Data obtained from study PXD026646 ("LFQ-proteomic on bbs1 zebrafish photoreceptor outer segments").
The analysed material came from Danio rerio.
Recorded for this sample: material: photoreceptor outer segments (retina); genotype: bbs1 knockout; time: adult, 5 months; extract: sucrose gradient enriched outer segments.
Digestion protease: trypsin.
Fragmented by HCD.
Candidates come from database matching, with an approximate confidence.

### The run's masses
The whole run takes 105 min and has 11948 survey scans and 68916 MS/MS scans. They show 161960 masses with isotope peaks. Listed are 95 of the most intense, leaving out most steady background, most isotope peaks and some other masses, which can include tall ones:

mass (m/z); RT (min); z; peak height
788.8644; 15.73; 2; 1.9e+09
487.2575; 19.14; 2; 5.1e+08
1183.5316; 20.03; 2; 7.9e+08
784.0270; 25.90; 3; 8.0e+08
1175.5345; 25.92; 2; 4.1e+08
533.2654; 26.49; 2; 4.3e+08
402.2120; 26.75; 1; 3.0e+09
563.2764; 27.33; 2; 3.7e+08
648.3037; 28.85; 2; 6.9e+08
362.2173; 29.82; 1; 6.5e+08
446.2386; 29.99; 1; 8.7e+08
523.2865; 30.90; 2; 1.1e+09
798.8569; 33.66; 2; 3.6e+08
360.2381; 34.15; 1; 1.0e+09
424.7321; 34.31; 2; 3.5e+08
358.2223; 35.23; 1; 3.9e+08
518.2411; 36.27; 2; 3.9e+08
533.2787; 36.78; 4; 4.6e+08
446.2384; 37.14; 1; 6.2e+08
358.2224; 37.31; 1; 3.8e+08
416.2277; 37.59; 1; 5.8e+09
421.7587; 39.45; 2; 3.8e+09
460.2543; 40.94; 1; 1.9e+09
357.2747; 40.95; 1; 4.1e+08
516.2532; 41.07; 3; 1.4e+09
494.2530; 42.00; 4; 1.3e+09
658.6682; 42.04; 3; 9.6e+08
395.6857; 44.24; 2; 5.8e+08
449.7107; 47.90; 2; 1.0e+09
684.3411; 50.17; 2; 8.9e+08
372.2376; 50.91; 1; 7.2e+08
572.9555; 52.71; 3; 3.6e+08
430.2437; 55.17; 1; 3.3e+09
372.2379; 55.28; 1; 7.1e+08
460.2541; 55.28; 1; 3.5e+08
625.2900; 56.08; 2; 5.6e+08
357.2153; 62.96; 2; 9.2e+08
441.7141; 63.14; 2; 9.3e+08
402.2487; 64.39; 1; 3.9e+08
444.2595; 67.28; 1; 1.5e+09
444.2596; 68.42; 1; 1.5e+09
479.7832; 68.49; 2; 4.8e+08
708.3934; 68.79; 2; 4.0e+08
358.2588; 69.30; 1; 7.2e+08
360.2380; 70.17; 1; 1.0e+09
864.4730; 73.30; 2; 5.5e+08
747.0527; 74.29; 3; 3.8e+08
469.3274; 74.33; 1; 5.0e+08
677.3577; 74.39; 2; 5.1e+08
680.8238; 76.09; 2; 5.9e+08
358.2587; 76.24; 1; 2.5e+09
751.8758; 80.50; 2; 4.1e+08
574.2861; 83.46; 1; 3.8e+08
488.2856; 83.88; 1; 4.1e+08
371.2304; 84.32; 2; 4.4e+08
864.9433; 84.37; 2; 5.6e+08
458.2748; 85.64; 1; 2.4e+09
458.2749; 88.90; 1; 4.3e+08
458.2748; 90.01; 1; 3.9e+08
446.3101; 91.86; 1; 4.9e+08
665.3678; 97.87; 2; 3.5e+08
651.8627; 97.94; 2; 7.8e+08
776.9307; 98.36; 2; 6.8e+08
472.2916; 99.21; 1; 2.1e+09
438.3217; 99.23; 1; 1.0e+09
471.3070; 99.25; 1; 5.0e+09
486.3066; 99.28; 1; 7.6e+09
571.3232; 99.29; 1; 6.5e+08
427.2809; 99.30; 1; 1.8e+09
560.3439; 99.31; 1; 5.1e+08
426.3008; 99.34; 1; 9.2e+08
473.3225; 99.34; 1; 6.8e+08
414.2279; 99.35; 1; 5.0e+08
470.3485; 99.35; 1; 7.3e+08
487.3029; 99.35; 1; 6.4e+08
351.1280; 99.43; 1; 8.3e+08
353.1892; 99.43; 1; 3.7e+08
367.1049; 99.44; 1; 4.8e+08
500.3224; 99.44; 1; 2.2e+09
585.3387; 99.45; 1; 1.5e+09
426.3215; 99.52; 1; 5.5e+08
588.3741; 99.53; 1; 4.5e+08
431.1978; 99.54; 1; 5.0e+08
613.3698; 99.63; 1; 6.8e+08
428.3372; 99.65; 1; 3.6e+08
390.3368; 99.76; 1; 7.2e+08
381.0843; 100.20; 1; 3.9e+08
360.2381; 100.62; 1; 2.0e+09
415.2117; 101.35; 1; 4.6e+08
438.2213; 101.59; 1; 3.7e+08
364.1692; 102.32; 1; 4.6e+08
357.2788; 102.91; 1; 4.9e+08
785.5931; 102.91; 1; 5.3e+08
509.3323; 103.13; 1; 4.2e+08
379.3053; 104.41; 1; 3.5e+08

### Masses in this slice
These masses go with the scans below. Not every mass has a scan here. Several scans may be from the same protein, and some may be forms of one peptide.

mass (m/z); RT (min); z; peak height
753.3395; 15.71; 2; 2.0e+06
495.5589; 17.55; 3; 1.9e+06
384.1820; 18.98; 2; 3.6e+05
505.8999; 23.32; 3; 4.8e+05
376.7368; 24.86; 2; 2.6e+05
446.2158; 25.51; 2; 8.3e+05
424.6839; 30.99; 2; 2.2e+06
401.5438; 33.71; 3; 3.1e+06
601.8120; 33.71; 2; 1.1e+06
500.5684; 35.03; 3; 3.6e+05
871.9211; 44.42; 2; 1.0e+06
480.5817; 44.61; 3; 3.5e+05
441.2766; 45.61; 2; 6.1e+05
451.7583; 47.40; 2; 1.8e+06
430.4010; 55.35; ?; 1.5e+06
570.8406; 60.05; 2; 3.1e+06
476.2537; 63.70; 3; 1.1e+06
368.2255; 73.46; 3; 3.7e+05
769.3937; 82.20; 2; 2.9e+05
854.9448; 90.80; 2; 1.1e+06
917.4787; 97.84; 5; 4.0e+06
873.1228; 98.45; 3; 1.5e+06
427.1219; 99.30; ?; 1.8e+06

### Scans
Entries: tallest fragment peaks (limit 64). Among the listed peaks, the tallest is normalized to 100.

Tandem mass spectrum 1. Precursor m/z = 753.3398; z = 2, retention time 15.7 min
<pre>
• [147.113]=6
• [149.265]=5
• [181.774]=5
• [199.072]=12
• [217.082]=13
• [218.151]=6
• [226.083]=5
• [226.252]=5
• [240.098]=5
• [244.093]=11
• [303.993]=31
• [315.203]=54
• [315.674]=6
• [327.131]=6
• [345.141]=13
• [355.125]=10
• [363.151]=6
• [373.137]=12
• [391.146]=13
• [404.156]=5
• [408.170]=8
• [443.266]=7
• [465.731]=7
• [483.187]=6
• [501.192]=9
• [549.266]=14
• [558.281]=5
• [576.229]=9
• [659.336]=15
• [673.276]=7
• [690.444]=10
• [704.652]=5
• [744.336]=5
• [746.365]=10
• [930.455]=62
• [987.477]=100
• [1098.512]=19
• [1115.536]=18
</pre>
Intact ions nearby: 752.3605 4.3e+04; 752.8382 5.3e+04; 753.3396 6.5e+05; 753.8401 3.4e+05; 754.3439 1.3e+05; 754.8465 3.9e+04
Assigned peaks: y1 +K at 147.11, y2 +A at 218.15, y3 +P at 315.20, y4 +Q at 443.27, y6 +SE at 659.34, y7 +S at 746.37, y9 +PS at 930.46, y9^2+ at 465.73, y10 +G at 987.48, y11 +Q at 1115.54, y11^2+ at 558.28, b4 at 391.15, b6 +QG at 576.23, b7 +P at 673.28, y11-NH3 at 1098.51, y11-H2O^2+ at 549.27, b3-H2O at 244.09, b4-H2O at 373.14, b5-H2O at 501.19, a4 at 363.15, parent-H2O^2+ at 744.34, int SE-H2O at 199.07, int SE at 217.08, int SEQ-H2O at 327.13, int SEQ at 345.14
Putative peptide: SSSEQGPSSSEQPAK (99%)
From: Solute carrier family 2, facilitated glucose transporter member 5 (slc2a3a, A0A8M2B5Y7)

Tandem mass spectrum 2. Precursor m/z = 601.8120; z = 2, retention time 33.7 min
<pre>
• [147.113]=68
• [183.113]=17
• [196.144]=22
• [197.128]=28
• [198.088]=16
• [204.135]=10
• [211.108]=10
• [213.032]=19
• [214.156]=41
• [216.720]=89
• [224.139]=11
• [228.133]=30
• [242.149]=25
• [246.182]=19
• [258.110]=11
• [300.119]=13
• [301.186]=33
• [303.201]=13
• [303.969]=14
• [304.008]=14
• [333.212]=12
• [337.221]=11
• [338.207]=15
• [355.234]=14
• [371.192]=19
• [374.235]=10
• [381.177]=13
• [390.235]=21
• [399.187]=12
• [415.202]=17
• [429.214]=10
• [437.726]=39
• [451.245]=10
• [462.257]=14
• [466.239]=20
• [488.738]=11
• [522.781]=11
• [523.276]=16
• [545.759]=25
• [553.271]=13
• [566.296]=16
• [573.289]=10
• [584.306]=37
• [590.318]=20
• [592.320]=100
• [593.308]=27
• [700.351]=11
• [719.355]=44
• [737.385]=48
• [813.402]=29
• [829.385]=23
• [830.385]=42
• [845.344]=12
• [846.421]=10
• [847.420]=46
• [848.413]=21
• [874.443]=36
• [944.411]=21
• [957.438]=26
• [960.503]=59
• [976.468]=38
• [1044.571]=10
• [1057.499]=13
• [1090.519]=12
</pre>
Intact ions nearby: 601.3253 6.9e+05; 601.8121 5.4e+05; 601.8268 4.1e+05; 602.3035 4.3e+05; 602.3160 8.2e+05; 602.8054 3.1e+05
Assigned peaks: y1 +K at 147.11, y2 +V at 246.18, y3 +Q at 374.24, y6 +SFE at 737.39, y7 +H at 874.44, y7^2+ at 437.73, y9^2+ +GL at 522.78, y10^2+ +S at 566.30, b5 at 466.24, b6 +S at 553.27, b7 +F at 700.35, b8 +E at 829.39, b8^2+ at 415.20, b9 +Q at 957.44, y7-NH3^2+ at 429.21, b3-H2O at 198.09, parent-NH3^2+ at 593.31
Putative peptide: ASGLHSFEQVK (99%)
From: Long-chain-fatty-acid--CoA ligase 6 (acsl6, A0AC58IBQ5)

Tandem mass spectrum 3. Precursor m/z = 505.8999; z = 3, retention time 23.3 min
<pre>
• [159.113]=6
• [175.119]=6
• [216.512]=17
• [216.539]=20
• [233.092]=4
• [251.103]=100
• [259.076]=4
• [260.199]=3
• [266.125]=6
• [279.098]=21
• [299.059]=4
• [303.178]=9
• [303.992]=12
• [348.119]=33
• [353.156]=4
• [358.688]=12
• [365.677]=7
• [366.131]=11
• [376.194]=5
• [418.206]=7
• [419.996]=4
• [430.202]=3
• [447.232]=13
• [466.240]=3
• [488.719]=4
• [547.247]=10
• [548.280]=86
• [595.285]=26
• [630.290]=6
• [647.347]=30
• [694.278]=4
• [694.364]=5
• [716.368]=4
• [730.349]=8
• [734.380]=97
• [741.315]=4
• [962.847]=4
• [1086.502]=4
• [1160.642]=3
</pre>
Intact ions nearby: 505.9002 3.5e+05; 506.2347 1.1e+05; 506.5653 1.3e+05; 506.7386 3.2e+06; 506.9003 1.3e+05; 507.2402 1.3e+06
Assigned peaks: y1 +R at 175.12, y3 +GA at 303.18, y4 +D at 418.21, y5 +E at 547.25, y6 +M(+15.99) at 694.28, b2 +HQ at 266.13, b3 +S at 353.16, b4 +L at 466.24, b5 +E at 595.29
Putative peptide: HQSLEVQM(+15.99)EDGAR (90%)
From: Long-chain-fatty-acid--CoA ligase 6 (acsl6, A0AC58IBQ5)
Probably mixed in: DYSVTANSR, 2+, precursor 506.74. Ions: b2 at 279.10, b3 at 366.13, y3 at 376.19, y4 at 447.23, y5 at 548.28, y6 at 647.35, y7 at 734.38

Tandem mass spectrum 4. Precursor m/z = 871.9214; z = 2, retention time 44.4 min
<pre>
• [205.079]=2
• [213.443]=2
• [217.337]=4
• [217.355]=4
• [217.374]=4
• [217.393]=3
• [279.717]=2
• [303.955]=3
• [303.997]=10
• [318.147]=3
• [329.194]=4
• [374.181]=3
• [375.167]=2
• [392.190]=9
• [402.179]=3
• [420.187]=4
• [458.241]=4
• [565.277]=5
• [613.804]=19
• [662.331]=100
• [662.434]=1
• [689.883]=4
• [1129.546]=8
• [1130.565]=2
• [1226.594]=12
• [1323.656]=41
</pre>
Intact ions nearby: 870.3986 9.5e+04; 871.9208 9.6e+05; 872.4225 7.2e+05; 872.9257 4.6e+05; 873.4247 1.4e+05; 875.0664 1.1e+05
Assigned peaks: y3 +PGR at 329.19, y4 +E at 458.24, y11 at 1129.55, y11^2+ at 565.28, y12 +P at 1226.59, y12^2+ at 613.80, y13 +P at 1323.66, y13^2+ at 662.33, b5 at 420.19, b5-H2O at 402.18, a5 at 392.19
Putative peptide: GFSGAPPPSATSVEEPGR (90%)
From: Solute carrier family 2, facilitated glucose transporter member 5 (slc2a3a, A0A8M2B5Y7)

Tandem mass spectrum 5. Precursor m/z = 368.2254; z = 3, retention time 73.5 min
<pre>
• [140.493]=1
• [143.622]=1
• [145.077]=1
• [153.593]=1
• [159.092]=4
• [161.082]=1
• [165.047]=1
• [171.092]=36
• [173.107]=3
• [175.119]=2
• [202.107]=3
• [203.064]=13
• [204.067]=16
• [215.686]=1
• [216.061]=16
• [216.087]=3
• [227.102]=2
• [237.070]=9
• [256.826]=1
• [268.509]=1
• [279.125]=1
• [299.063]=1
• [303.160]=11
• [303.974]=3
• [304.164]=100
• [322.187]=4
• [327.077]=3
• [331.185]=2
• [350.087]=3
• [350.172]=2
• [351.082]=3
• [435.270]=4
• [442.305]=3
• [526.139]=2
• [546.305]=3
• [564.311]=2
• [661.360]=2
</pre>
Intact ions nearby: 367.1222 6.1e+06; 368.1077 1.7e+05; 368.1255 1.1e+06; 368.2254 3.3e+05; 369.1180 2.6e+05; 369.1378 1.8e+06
Assigned peaks: y1 +R at 175.12, y2 +F at 322.19, y3 +L at 435.27, y4 +E at 564.31, y5 +P at 661.36, y5^2+ at 331.19, b4 at 442.31, y4-H2O at 546.31
Putative peptide: KVTIPELFR (90%)
From: Solute carrier family 2, facilitated glucose transporter member 5 (slc2a3a, A0A8M2B5Y7)

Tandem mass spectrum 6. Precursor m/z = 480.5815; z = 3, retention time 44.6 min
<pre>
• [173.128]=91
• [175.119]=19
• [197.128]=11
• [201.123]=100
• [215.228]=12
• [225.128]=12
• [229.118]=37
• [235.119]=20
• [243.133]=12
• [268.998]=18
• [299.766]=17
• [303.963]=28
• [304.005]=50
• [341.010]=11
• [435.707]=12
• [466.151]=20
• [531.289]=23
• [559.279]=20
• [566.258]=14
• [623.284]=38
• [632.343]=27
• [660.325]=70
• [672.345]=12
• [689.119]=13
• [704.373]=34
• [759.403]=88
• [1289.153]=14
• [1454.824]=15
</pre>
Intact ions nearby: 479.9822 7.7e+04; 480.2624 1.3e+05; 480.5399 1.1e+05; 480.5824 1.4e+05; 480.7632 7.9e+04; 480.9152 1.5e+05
Assigned peaks: no ion series assigned
Putative peptide: unassigned

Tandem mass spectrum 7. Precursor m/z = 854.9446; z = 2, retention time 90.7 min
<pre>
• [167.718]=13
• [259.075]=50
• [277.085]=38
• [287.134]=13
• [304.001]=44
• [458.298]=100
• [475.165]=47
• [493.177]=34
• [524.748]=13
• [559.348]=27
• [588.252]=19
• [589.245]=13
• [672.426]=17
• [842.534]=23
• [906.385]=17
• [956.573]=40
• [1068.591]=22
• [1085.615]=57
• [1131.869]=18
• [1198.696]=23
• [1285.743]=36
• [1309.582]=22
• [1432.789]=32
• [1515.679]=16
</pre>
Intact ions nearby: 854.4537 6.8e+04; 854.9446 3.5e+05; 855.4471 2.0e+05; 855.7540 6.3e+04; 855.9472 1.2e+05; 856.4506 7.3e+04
Assigned peaks: y4 at 458.30, y5 +T at 559.35, y6 +L at 672.43, y8 +GL at 842.53, y9 +N at 956.57, y10 +E at 1085.62, y11 +I at 1198.70, y12 +S at 1285.74, y13 +F at 1432.79, b2 +EM(+15.99) at 277.09, y10-NH3 at 1068.59, b2-H2O at 259.08, b4-H2O at 493.18
Putative peptide: EM(+15.99)FSIENGLLTPTLK (99%)
From: Long-chain-fatty-acid--CoA ligase 6 (acsl6, A0AC58IBQ5)

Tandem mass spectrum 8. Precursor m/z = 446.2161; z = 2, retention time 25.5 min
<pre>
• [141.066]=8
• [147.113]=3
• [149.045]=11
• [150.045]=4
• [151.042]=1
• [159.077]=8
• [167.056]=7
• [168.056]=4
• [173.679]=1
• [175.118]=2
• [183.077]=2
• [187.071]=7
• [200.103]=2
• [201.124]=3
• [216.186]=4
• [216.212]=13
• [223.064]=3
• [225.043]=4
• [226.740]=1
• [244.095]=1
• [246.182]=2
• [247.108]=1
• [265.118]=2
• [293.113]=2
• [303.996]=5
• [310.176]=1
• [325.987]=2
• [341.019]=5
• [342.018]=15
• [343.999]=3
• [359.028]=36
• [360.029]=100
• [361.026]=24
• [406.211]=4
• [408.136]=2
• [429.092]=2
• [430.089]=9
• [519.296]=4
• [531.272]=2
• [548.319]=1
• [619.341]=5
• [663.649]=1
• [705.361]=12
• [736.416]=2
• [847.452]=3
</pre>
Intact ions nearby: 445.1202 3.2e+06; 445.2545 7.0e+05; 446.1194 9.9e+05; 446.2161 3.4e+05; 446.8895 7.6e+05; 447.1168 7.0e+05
Assigned peaks: y1 +K at 147.11, y2 +V at 246.18, y3 +C(+57.02) at 406.21, y4 +I at 519.30, y6 +GE at 705.36, b2 +GE at 187.07, b3 +G at 244.10, a2 at 159.08
Putative peptide: GEGEIC(+57.02)VK (90%)
From: Long-chain-fatty-acid--CoA ligase 6 (acsl6, A0AC58IBQ5)

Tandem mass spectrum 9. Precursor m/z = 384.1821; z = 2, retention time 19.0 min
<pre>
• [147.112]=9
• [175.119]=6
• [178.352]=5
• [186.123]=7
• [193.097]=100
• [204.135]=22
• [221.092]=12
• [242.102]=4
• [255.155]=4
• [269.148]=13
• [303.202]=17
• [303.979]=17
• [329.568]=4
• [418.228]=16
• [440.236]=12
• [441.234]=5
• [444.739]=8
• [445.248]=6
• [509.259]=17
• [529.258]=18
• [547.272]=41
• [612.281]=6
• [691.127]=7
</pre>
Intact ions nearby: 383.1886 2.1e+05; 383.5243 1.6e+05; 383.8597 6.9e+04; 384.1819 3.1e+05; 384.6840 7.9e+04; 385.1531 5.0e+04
Assigned peaks: y1 +K at 147.11, y2 +G at 204.14, y3 +V at 303.20, y4 +D at 418.23, y5 +E at 547.27, b2 +GY at 221.09, y2-H2O at 186.12, y5-H2O at 529.26, a2 at 193.10
Putative peptide: GYEDVGK (99%)
From: Solute carrier family 2, facilitated glucose transporter member 5 (slc2a3a, A0A8M2B5Y7)

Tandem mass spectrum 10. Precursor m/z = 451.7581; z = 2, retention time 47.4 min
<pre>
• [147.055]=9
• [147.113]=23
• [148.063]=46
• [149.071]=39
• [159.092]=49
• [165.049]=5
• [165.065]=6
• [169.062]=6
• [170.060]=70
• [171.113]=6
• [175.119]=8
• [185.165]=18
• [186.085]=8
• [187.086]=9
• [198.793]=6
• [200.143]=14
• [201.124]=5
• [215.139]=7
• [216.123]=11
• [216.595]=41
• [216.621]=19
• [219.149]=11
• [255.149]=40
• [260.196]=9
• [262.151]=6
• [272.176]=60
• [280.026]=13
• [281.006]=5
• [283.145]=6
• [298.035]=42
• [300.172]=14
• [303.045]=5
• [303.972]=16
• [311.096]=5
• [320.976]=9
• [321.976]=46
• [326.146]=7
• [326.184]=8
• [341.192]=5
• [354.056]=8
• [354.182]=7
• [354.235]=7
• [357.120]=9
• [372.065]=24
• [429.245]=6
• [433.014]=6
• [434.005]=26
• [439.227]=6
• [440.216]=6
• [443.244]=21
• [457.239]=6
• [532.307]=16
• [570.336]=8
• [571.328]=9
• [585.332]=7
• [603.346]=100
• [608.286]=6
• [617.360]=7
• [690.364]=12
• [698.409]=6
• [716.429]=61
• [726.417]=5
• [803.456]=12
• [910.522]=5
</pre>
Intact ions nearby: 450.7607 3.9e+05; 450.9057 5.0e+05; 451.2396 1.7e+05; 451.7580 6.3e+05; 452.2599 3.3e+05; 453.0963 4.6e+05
Assigned peaks: y1 +K at 147.11, y2 +L at 260.20, y5 +NGT at 532.31, y6 +A at 603.35, y7 +L at 716.43, b2 +WL at 300.17, y4-NH3^2+ at 201.12, y6-H2O at 585.33, y7-H2O at 698.41, a2 at 272.18, parent-NH3^2+ at 443.24, immonium W at 159.09
Putative peptide: WLANGTLK (98%)
From: Long-chain-fatty-acid--CoA ligase 6 (acsl6, A0AC58IBQ5)

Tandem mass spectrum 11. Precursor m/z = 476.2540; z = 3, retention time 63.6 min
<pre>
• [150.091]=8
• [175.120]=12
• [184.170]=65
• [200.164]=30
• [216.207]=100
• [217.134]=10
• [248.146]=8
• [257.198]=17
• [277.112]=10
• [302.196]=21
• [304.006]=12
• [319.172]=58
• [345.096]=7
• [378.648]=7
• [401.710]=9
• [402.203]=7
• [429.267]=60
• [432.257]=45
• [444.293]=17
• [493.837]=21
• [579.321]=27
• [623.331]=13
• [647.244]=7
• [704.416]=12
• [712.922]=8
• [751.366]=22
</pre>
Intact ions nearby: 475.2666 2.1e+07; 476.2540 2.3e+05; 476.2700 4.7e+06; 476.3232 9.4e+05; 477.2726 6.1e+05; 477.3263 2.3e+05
Assigned peaks: y1 +R at 175.12, y3 +GS at 319.17, y4 +L at 432.26, b6 at 579.32, b8 +DG at 751.37
Putative peptide: GLHITGDGPFLGSR (90%)
From: Long-chain-fatty-acid--CoA ligase 6 (acsl6, A0AC58IBQ5)

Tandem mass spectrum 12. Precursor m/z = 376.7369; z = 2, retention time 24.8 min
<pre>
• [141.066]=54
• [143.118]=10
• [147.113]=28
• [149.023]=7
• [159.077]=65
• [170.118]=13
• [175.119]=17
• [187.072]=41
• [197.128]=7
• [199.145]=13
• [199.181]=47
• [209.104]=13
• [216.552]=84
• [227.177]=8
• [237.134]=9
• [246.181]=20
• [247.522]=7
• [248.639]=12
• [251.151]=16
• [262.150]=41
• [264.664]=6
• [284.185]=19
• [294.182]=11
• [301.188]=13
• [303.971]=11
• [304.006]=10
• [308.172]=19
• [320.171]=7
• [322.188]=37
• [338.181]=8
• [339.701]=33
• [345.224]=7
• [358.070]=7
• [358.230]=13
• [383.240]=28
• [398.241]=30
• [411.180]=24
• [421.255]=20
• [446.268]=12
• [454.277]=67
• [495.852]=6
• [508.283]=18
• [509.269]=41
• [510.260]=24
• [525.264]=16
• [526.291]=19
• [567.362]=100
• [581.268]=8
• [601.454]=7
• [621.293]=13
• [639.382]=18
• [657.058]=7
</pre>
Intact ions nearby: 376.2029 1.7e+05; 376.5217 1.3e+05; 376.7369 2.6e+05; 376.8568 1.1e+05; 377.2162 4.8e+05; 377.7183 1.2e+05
Assigned peaks: y1 +K at 147.11, y3 +GP at 301.19, y4 +P at 398.24, y5 +Q at 526.29, y6 +I at 639.38, b2 +LI at 227.18, y5-NH3 at 509.27, a2 at 199.18
Putative peptide: LIQPGPK (98%)
From: Switch-associated protein 70 (swap70b, Q1LYE0)

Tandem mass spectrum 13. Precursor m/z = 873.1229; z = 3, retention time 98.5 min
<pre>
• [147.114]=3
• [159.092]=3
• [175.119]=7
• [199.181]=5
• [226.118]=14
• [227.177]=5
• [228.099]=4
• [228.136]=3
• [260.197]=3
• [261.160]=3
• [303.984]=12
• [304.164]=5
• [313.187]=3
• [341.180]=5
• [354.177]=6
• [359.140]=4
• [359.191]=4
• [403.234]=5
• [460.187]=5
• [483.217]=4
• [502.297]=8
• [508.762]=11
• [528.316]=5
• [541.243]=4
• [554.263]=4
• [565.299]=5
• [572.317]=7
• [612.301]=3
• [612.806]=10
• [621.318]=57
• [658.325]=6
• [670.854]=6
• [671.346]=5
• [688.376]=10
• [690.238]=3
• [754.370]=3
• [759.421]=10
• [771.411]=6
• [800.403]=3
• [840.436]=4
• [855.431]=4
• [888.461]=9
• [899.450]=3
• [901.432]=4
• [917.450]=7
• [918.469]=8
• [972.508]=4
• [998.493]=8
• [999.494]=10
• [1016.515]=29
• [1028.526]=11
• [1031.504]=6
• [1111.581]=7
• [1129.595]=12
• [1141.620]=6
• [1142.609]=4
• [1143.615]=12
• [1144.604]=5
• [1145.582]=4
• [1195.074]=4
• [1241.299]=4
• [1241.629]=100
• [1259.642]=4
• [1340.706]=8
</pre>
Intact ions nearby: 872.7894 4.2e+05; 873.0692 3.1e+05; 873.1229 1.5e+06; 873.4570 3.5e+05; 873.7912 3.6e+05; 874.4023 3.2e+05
Assigned peaks: y1 +R at 175.12, y2 +E at 304.16, y3^2+ +F at 226.12, y8 at 1016.52, y8^2+ at 508.76, y9 +L at 1129.60, y9^2+ at 565.30, y21^2+ at 1259.64, b9 at 1028.53, b10 +L at 1141.62, y7-H2O at 901.43, y8-H2O at 998.49, y8-NH3 at 999.49, y9-H2O at 1111.58
Putative peptide: VIFPNQDDVLISFLPLAHM(+15.99)FER (65%); else something unlisted (35%)
From: Long-chain-fatty-acid--CoA ligase 6 (acsl6, A0AC58IBQ5), if the peptide is right

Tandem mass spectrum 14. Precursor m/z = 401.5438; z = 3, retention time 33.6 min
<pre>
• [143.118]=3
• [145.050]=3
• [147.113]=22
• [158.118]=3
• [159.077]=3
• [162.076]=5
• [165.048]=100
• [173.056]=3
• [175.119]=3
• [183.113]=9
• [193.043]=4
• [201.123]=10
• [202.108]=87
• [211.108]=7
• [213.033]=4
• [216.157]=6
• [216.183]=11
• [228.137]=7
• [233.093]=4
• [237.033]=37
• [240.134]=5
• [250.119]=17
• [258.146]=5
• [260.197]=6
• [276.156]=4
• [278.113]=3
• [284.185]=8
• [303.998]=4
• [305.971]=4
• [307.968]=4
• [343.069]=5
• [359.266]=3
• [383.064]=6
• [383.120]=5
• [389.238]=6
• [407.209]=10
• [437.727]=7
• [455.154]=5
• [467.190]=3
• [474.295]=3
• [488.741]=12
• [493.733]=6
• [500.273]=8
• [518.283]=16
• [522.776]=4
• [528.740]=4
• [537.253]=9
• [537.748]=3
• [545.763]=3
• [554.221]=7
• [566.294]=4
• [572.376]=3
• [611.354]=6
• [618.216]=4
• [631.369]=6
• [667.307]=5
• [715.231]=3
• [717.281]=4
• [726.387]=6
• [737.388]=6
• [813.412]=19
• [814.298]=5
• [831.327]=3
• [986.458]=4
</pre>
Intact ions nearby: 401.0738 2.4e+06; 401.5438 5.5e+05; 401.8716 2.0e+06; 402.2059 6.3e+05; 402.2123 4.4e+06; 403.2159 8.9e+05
The same neutral mass as scan 2, in a different charge state and at about the same time. Shared peaks include that scan's y1, y6, y7^2+, y9^2+ and y10^2+.
Assigned peaks: y1 +K at 147.11, y6 at 737.39, y7^2+ +H at 437.73, y9^2+ +GL at 522.78, y10^2+ +S at 566.29, b2 +AS at 159.08
Putative peptide: ASGLHSFEQVK (90%)
From: Long-chain-fatty-acid--CoA ligase 6 (acsl6, A0AC58IBQ5)
Probably mixed in: LNYSDHDVIK, 3+, precursor 401.87. Ions: b2 at 228.14, y2 at 260.20, y3 at 359.27, y4 at 474.30, y5 at 611.35, y7 at 813.41

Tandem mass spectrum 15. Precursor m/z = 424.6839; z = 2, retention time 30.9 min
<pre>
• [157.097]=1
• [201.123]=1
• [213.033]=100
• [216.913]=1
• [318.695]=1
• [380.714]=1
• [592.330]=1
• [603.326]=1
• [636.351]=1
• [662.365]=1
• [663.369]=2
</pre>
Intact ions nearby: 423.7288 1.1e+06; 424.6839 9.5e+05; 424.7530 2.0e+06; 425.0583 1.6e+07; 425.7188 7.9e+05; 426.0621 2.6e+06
Assigned peaks: no ion series assigned
Putative peptide: unknown

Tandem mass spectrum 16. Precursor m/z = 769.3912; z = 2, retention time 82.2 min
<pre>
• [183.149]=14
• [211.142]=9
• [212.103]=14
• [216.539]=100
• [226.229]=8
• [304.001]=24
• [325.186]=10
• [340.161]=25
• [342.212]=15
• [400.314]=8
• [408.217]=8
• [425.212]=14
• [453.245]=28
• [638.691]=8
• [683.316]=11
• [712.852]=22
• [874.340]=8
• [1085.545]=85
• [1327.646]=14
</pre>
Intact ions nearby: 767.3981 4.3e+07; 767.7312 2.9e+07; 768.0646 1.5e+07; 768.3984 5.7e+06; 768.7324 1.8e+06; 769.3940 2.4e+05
Assigned peaks: y3 +SYR at 425.21, y8 at 1085.55, y10 +NQ at 1327.65, y11^2+ +P at 712.85, b2 +LP at 211.14, b3 +N at 325.19, b4 +Q at 453.25, a2 at 183.15, int PN at 212.10, int PNQ at 340.16
Putative peptide: LPNQPYTWLSYR (90%)
From: Long-chain-fatty-acid--CoA ligase 6 (acsl6, A0AC58IBQ5)

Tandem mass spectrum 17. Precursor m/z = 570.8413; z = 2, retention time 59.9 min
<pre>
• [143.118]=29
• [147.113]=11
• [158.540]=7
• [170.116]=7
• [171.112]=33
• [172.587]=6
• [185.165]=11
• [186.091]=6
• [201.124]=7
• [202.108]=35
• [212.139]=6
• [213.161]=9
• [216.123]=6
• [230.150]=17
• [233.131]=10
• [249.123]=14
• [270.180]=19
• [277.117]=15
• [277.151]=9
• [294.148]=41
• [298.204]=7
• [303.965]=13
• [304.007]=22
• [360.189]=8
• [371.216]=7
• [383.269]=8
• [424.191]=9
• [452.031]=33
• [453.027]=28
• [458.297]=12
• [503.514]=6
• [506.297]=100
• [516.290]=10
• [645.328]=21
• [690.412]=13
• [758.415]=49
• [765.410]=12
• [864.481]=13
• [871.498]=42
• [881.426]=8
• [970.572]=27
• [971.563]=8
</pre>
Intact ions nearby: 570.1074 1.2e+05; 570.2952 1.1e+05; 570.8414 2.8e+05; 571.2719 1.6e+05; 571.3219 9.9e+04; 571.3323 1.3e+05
Assigned peaks: y4 at 516.29, y5 +E at 645.33, y6 +L at 758.42, y7 +L at 871.50, y8 +V at 970.57, b2 +AV at 171.11, b3 +V at 270.18, b4 +L at 383.27, a2 at 143.12
Putative peptide: AVVLLENVQR (99%)
From: Long-chain-fatty-acid--CoA ligase 6 (acsl6, A0AC58IBQ5)

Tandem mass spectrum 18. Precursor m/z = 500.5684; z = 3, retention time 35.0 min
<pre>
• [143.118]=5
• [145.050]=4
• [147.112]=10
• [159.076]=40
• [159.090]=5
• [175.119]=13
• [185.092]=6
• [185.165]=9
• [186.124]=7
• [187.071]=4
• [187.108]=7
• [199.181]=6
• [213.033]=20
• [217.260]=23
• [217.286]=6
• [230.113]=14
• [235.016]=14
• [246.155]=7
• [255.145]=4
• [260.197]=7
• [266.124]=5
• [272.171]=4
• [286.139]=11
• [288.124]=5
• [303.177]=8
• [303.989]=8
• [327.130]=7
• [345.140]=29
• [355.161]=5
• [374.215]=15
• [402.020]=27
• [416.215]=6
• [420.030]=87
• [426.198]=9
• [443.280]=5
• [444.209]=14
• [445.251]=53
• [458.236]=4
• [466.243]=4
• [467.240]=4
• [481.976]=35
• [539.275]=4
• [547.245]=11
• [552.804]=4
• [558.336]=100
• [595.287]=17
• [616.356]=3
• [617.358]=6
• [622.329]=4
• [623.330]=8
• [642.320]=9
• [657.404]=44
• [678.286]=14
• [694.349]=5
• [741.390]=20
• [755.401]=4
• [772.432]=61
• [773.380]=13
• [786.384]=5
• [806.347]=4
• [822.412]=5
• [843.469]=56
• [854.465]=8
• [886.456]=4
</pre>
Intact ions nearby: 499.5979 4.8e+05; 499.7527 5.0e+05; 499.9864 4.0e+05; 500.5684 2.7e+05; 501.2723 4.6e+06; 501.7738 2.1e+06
Against scan 3, this peptide measures about 15.99 Da lighter. Shared peaks include scan 3's b2, b4, b5, y1, y3 and y5. Shifted by that mass: scan 3's y6 to 678.29.
Assigned peaks: y1 +R at 175.12, y2 +A at 246.16, y3 +G at 303.18, y5 +ED at 547.25, y6 +M at 678.29, y7 +Q at 806.35, b2 +HQ at 266.12, b4 +SL at 466.24, b5 +E at 595.29, b6 +V at 694.35, b7 +Q at 822.41, y8-H2O^2+ at 444.21
Putative peptide: HQSLEVQMEDGAR (90%)
From: Long-chain-fatty-acid--CoA ligase 6 (acsl6, A0AC58IBQ5)

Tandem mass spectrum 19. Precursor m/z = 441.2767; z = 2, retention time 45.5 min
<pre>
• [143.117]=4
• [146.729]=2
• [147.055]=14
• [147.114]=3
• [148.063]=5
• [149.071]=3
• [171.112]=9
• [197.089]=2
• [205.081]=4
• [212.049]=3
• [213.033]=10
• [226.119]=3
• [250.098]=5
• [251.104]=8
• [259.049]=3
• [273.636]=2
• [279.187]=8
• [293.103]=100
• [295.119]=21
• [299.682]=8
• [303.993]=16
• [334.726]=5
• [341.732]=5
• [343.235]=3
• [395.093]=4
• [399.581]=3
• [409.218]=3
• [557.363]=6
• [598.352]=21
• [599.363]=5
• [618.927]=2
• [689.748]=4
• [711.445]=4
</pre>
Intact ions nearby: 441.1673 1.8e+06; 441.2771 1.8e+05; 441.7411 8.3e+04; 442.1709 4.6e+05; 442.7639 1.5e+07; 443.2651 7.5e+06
Assigned peaks: y1 +K at 147.11, y3 +PV at 343.24, y6 +PAS at 598.35, y6^2+ at 299.68, y7 +L at 711.45, b2 +VA at 171.11, a2 at 143.12
Putative peptide: VALPASPVK (95%)
From: Solute carrier family 2, facilitated glucose transporter member 5 (slc2a3a, A0A8M2B5Y7)

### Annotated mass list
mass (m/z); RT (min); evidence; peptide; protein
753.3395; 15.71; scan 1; SSSEQGPSSSEQPAK; slc2a3a
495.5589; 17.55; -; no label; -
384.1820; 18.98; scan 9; GYEDVGK; slc2a3a
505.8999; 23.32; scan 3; HQSLEVQM(+15.99)EDGAR; acsl6
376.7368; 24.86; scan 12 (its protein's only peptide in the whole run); LIQPGPK; swap70b (rests on one peptide)
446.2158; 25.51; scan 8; GEGEIC(+57.02)VK; acsl6
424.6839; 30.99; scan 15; no label; -
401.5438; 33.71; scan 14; ASGLHSFEQVK; acsl6
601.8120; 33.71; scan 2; ASGLHSFEQVK; acsl6
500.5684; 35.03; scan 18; HQSLEVQMEDGAR; acsl6
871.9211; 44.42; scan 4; GFSGAPPPSATSVEEPGR; slc2a3a
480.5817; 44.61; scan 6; no label; -
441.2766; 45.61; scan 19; VALPASPVK; slc2a3a
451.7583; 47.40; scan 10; WLANGTLK; acsl6
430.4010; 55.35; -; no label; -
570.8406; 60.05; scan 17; AVVLLENVQR; acsl6
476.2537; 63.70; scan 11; GLHITGDGPFLGSR; acsl6
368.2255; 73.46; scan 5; KVTIPELFR; slc2a3a
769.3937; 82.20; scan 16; LPNQPYTWLSYR; acsl6
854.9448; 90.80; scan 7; EM(+15.99)FSIENGLLTPTLK; acsl6
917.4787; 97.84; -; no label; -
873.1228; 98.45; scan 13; VIFPNQDDVLISFLPLAHM(+15.99)FER (uncertain); acsl6, if the peptide is right
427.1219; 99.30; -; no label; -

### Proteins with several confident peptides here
- Scans 1, 4, 5, 9 and 19: 5 peptides of Solute carrier family 2, facilitated glucose transporter member 5 (slc2a3a, A0A8M2B5Y7). These scans cover residues 233-239, 256-264, 499-525 and 536-550 of its 575 residues.
- Scans 2, 3, 7, 8, 10, 11, 14, 16, 17 and 18: 8 peptides of Long-chain-fatty-acid--CoA ligase 6 (acsl6, A0AC58IBQ5). These scans cover residues 83-95, 123-148, 230-239, 528-535, 568-575, 668-678 and 685-699 of its 722 residues. Scan 13 may belong here too.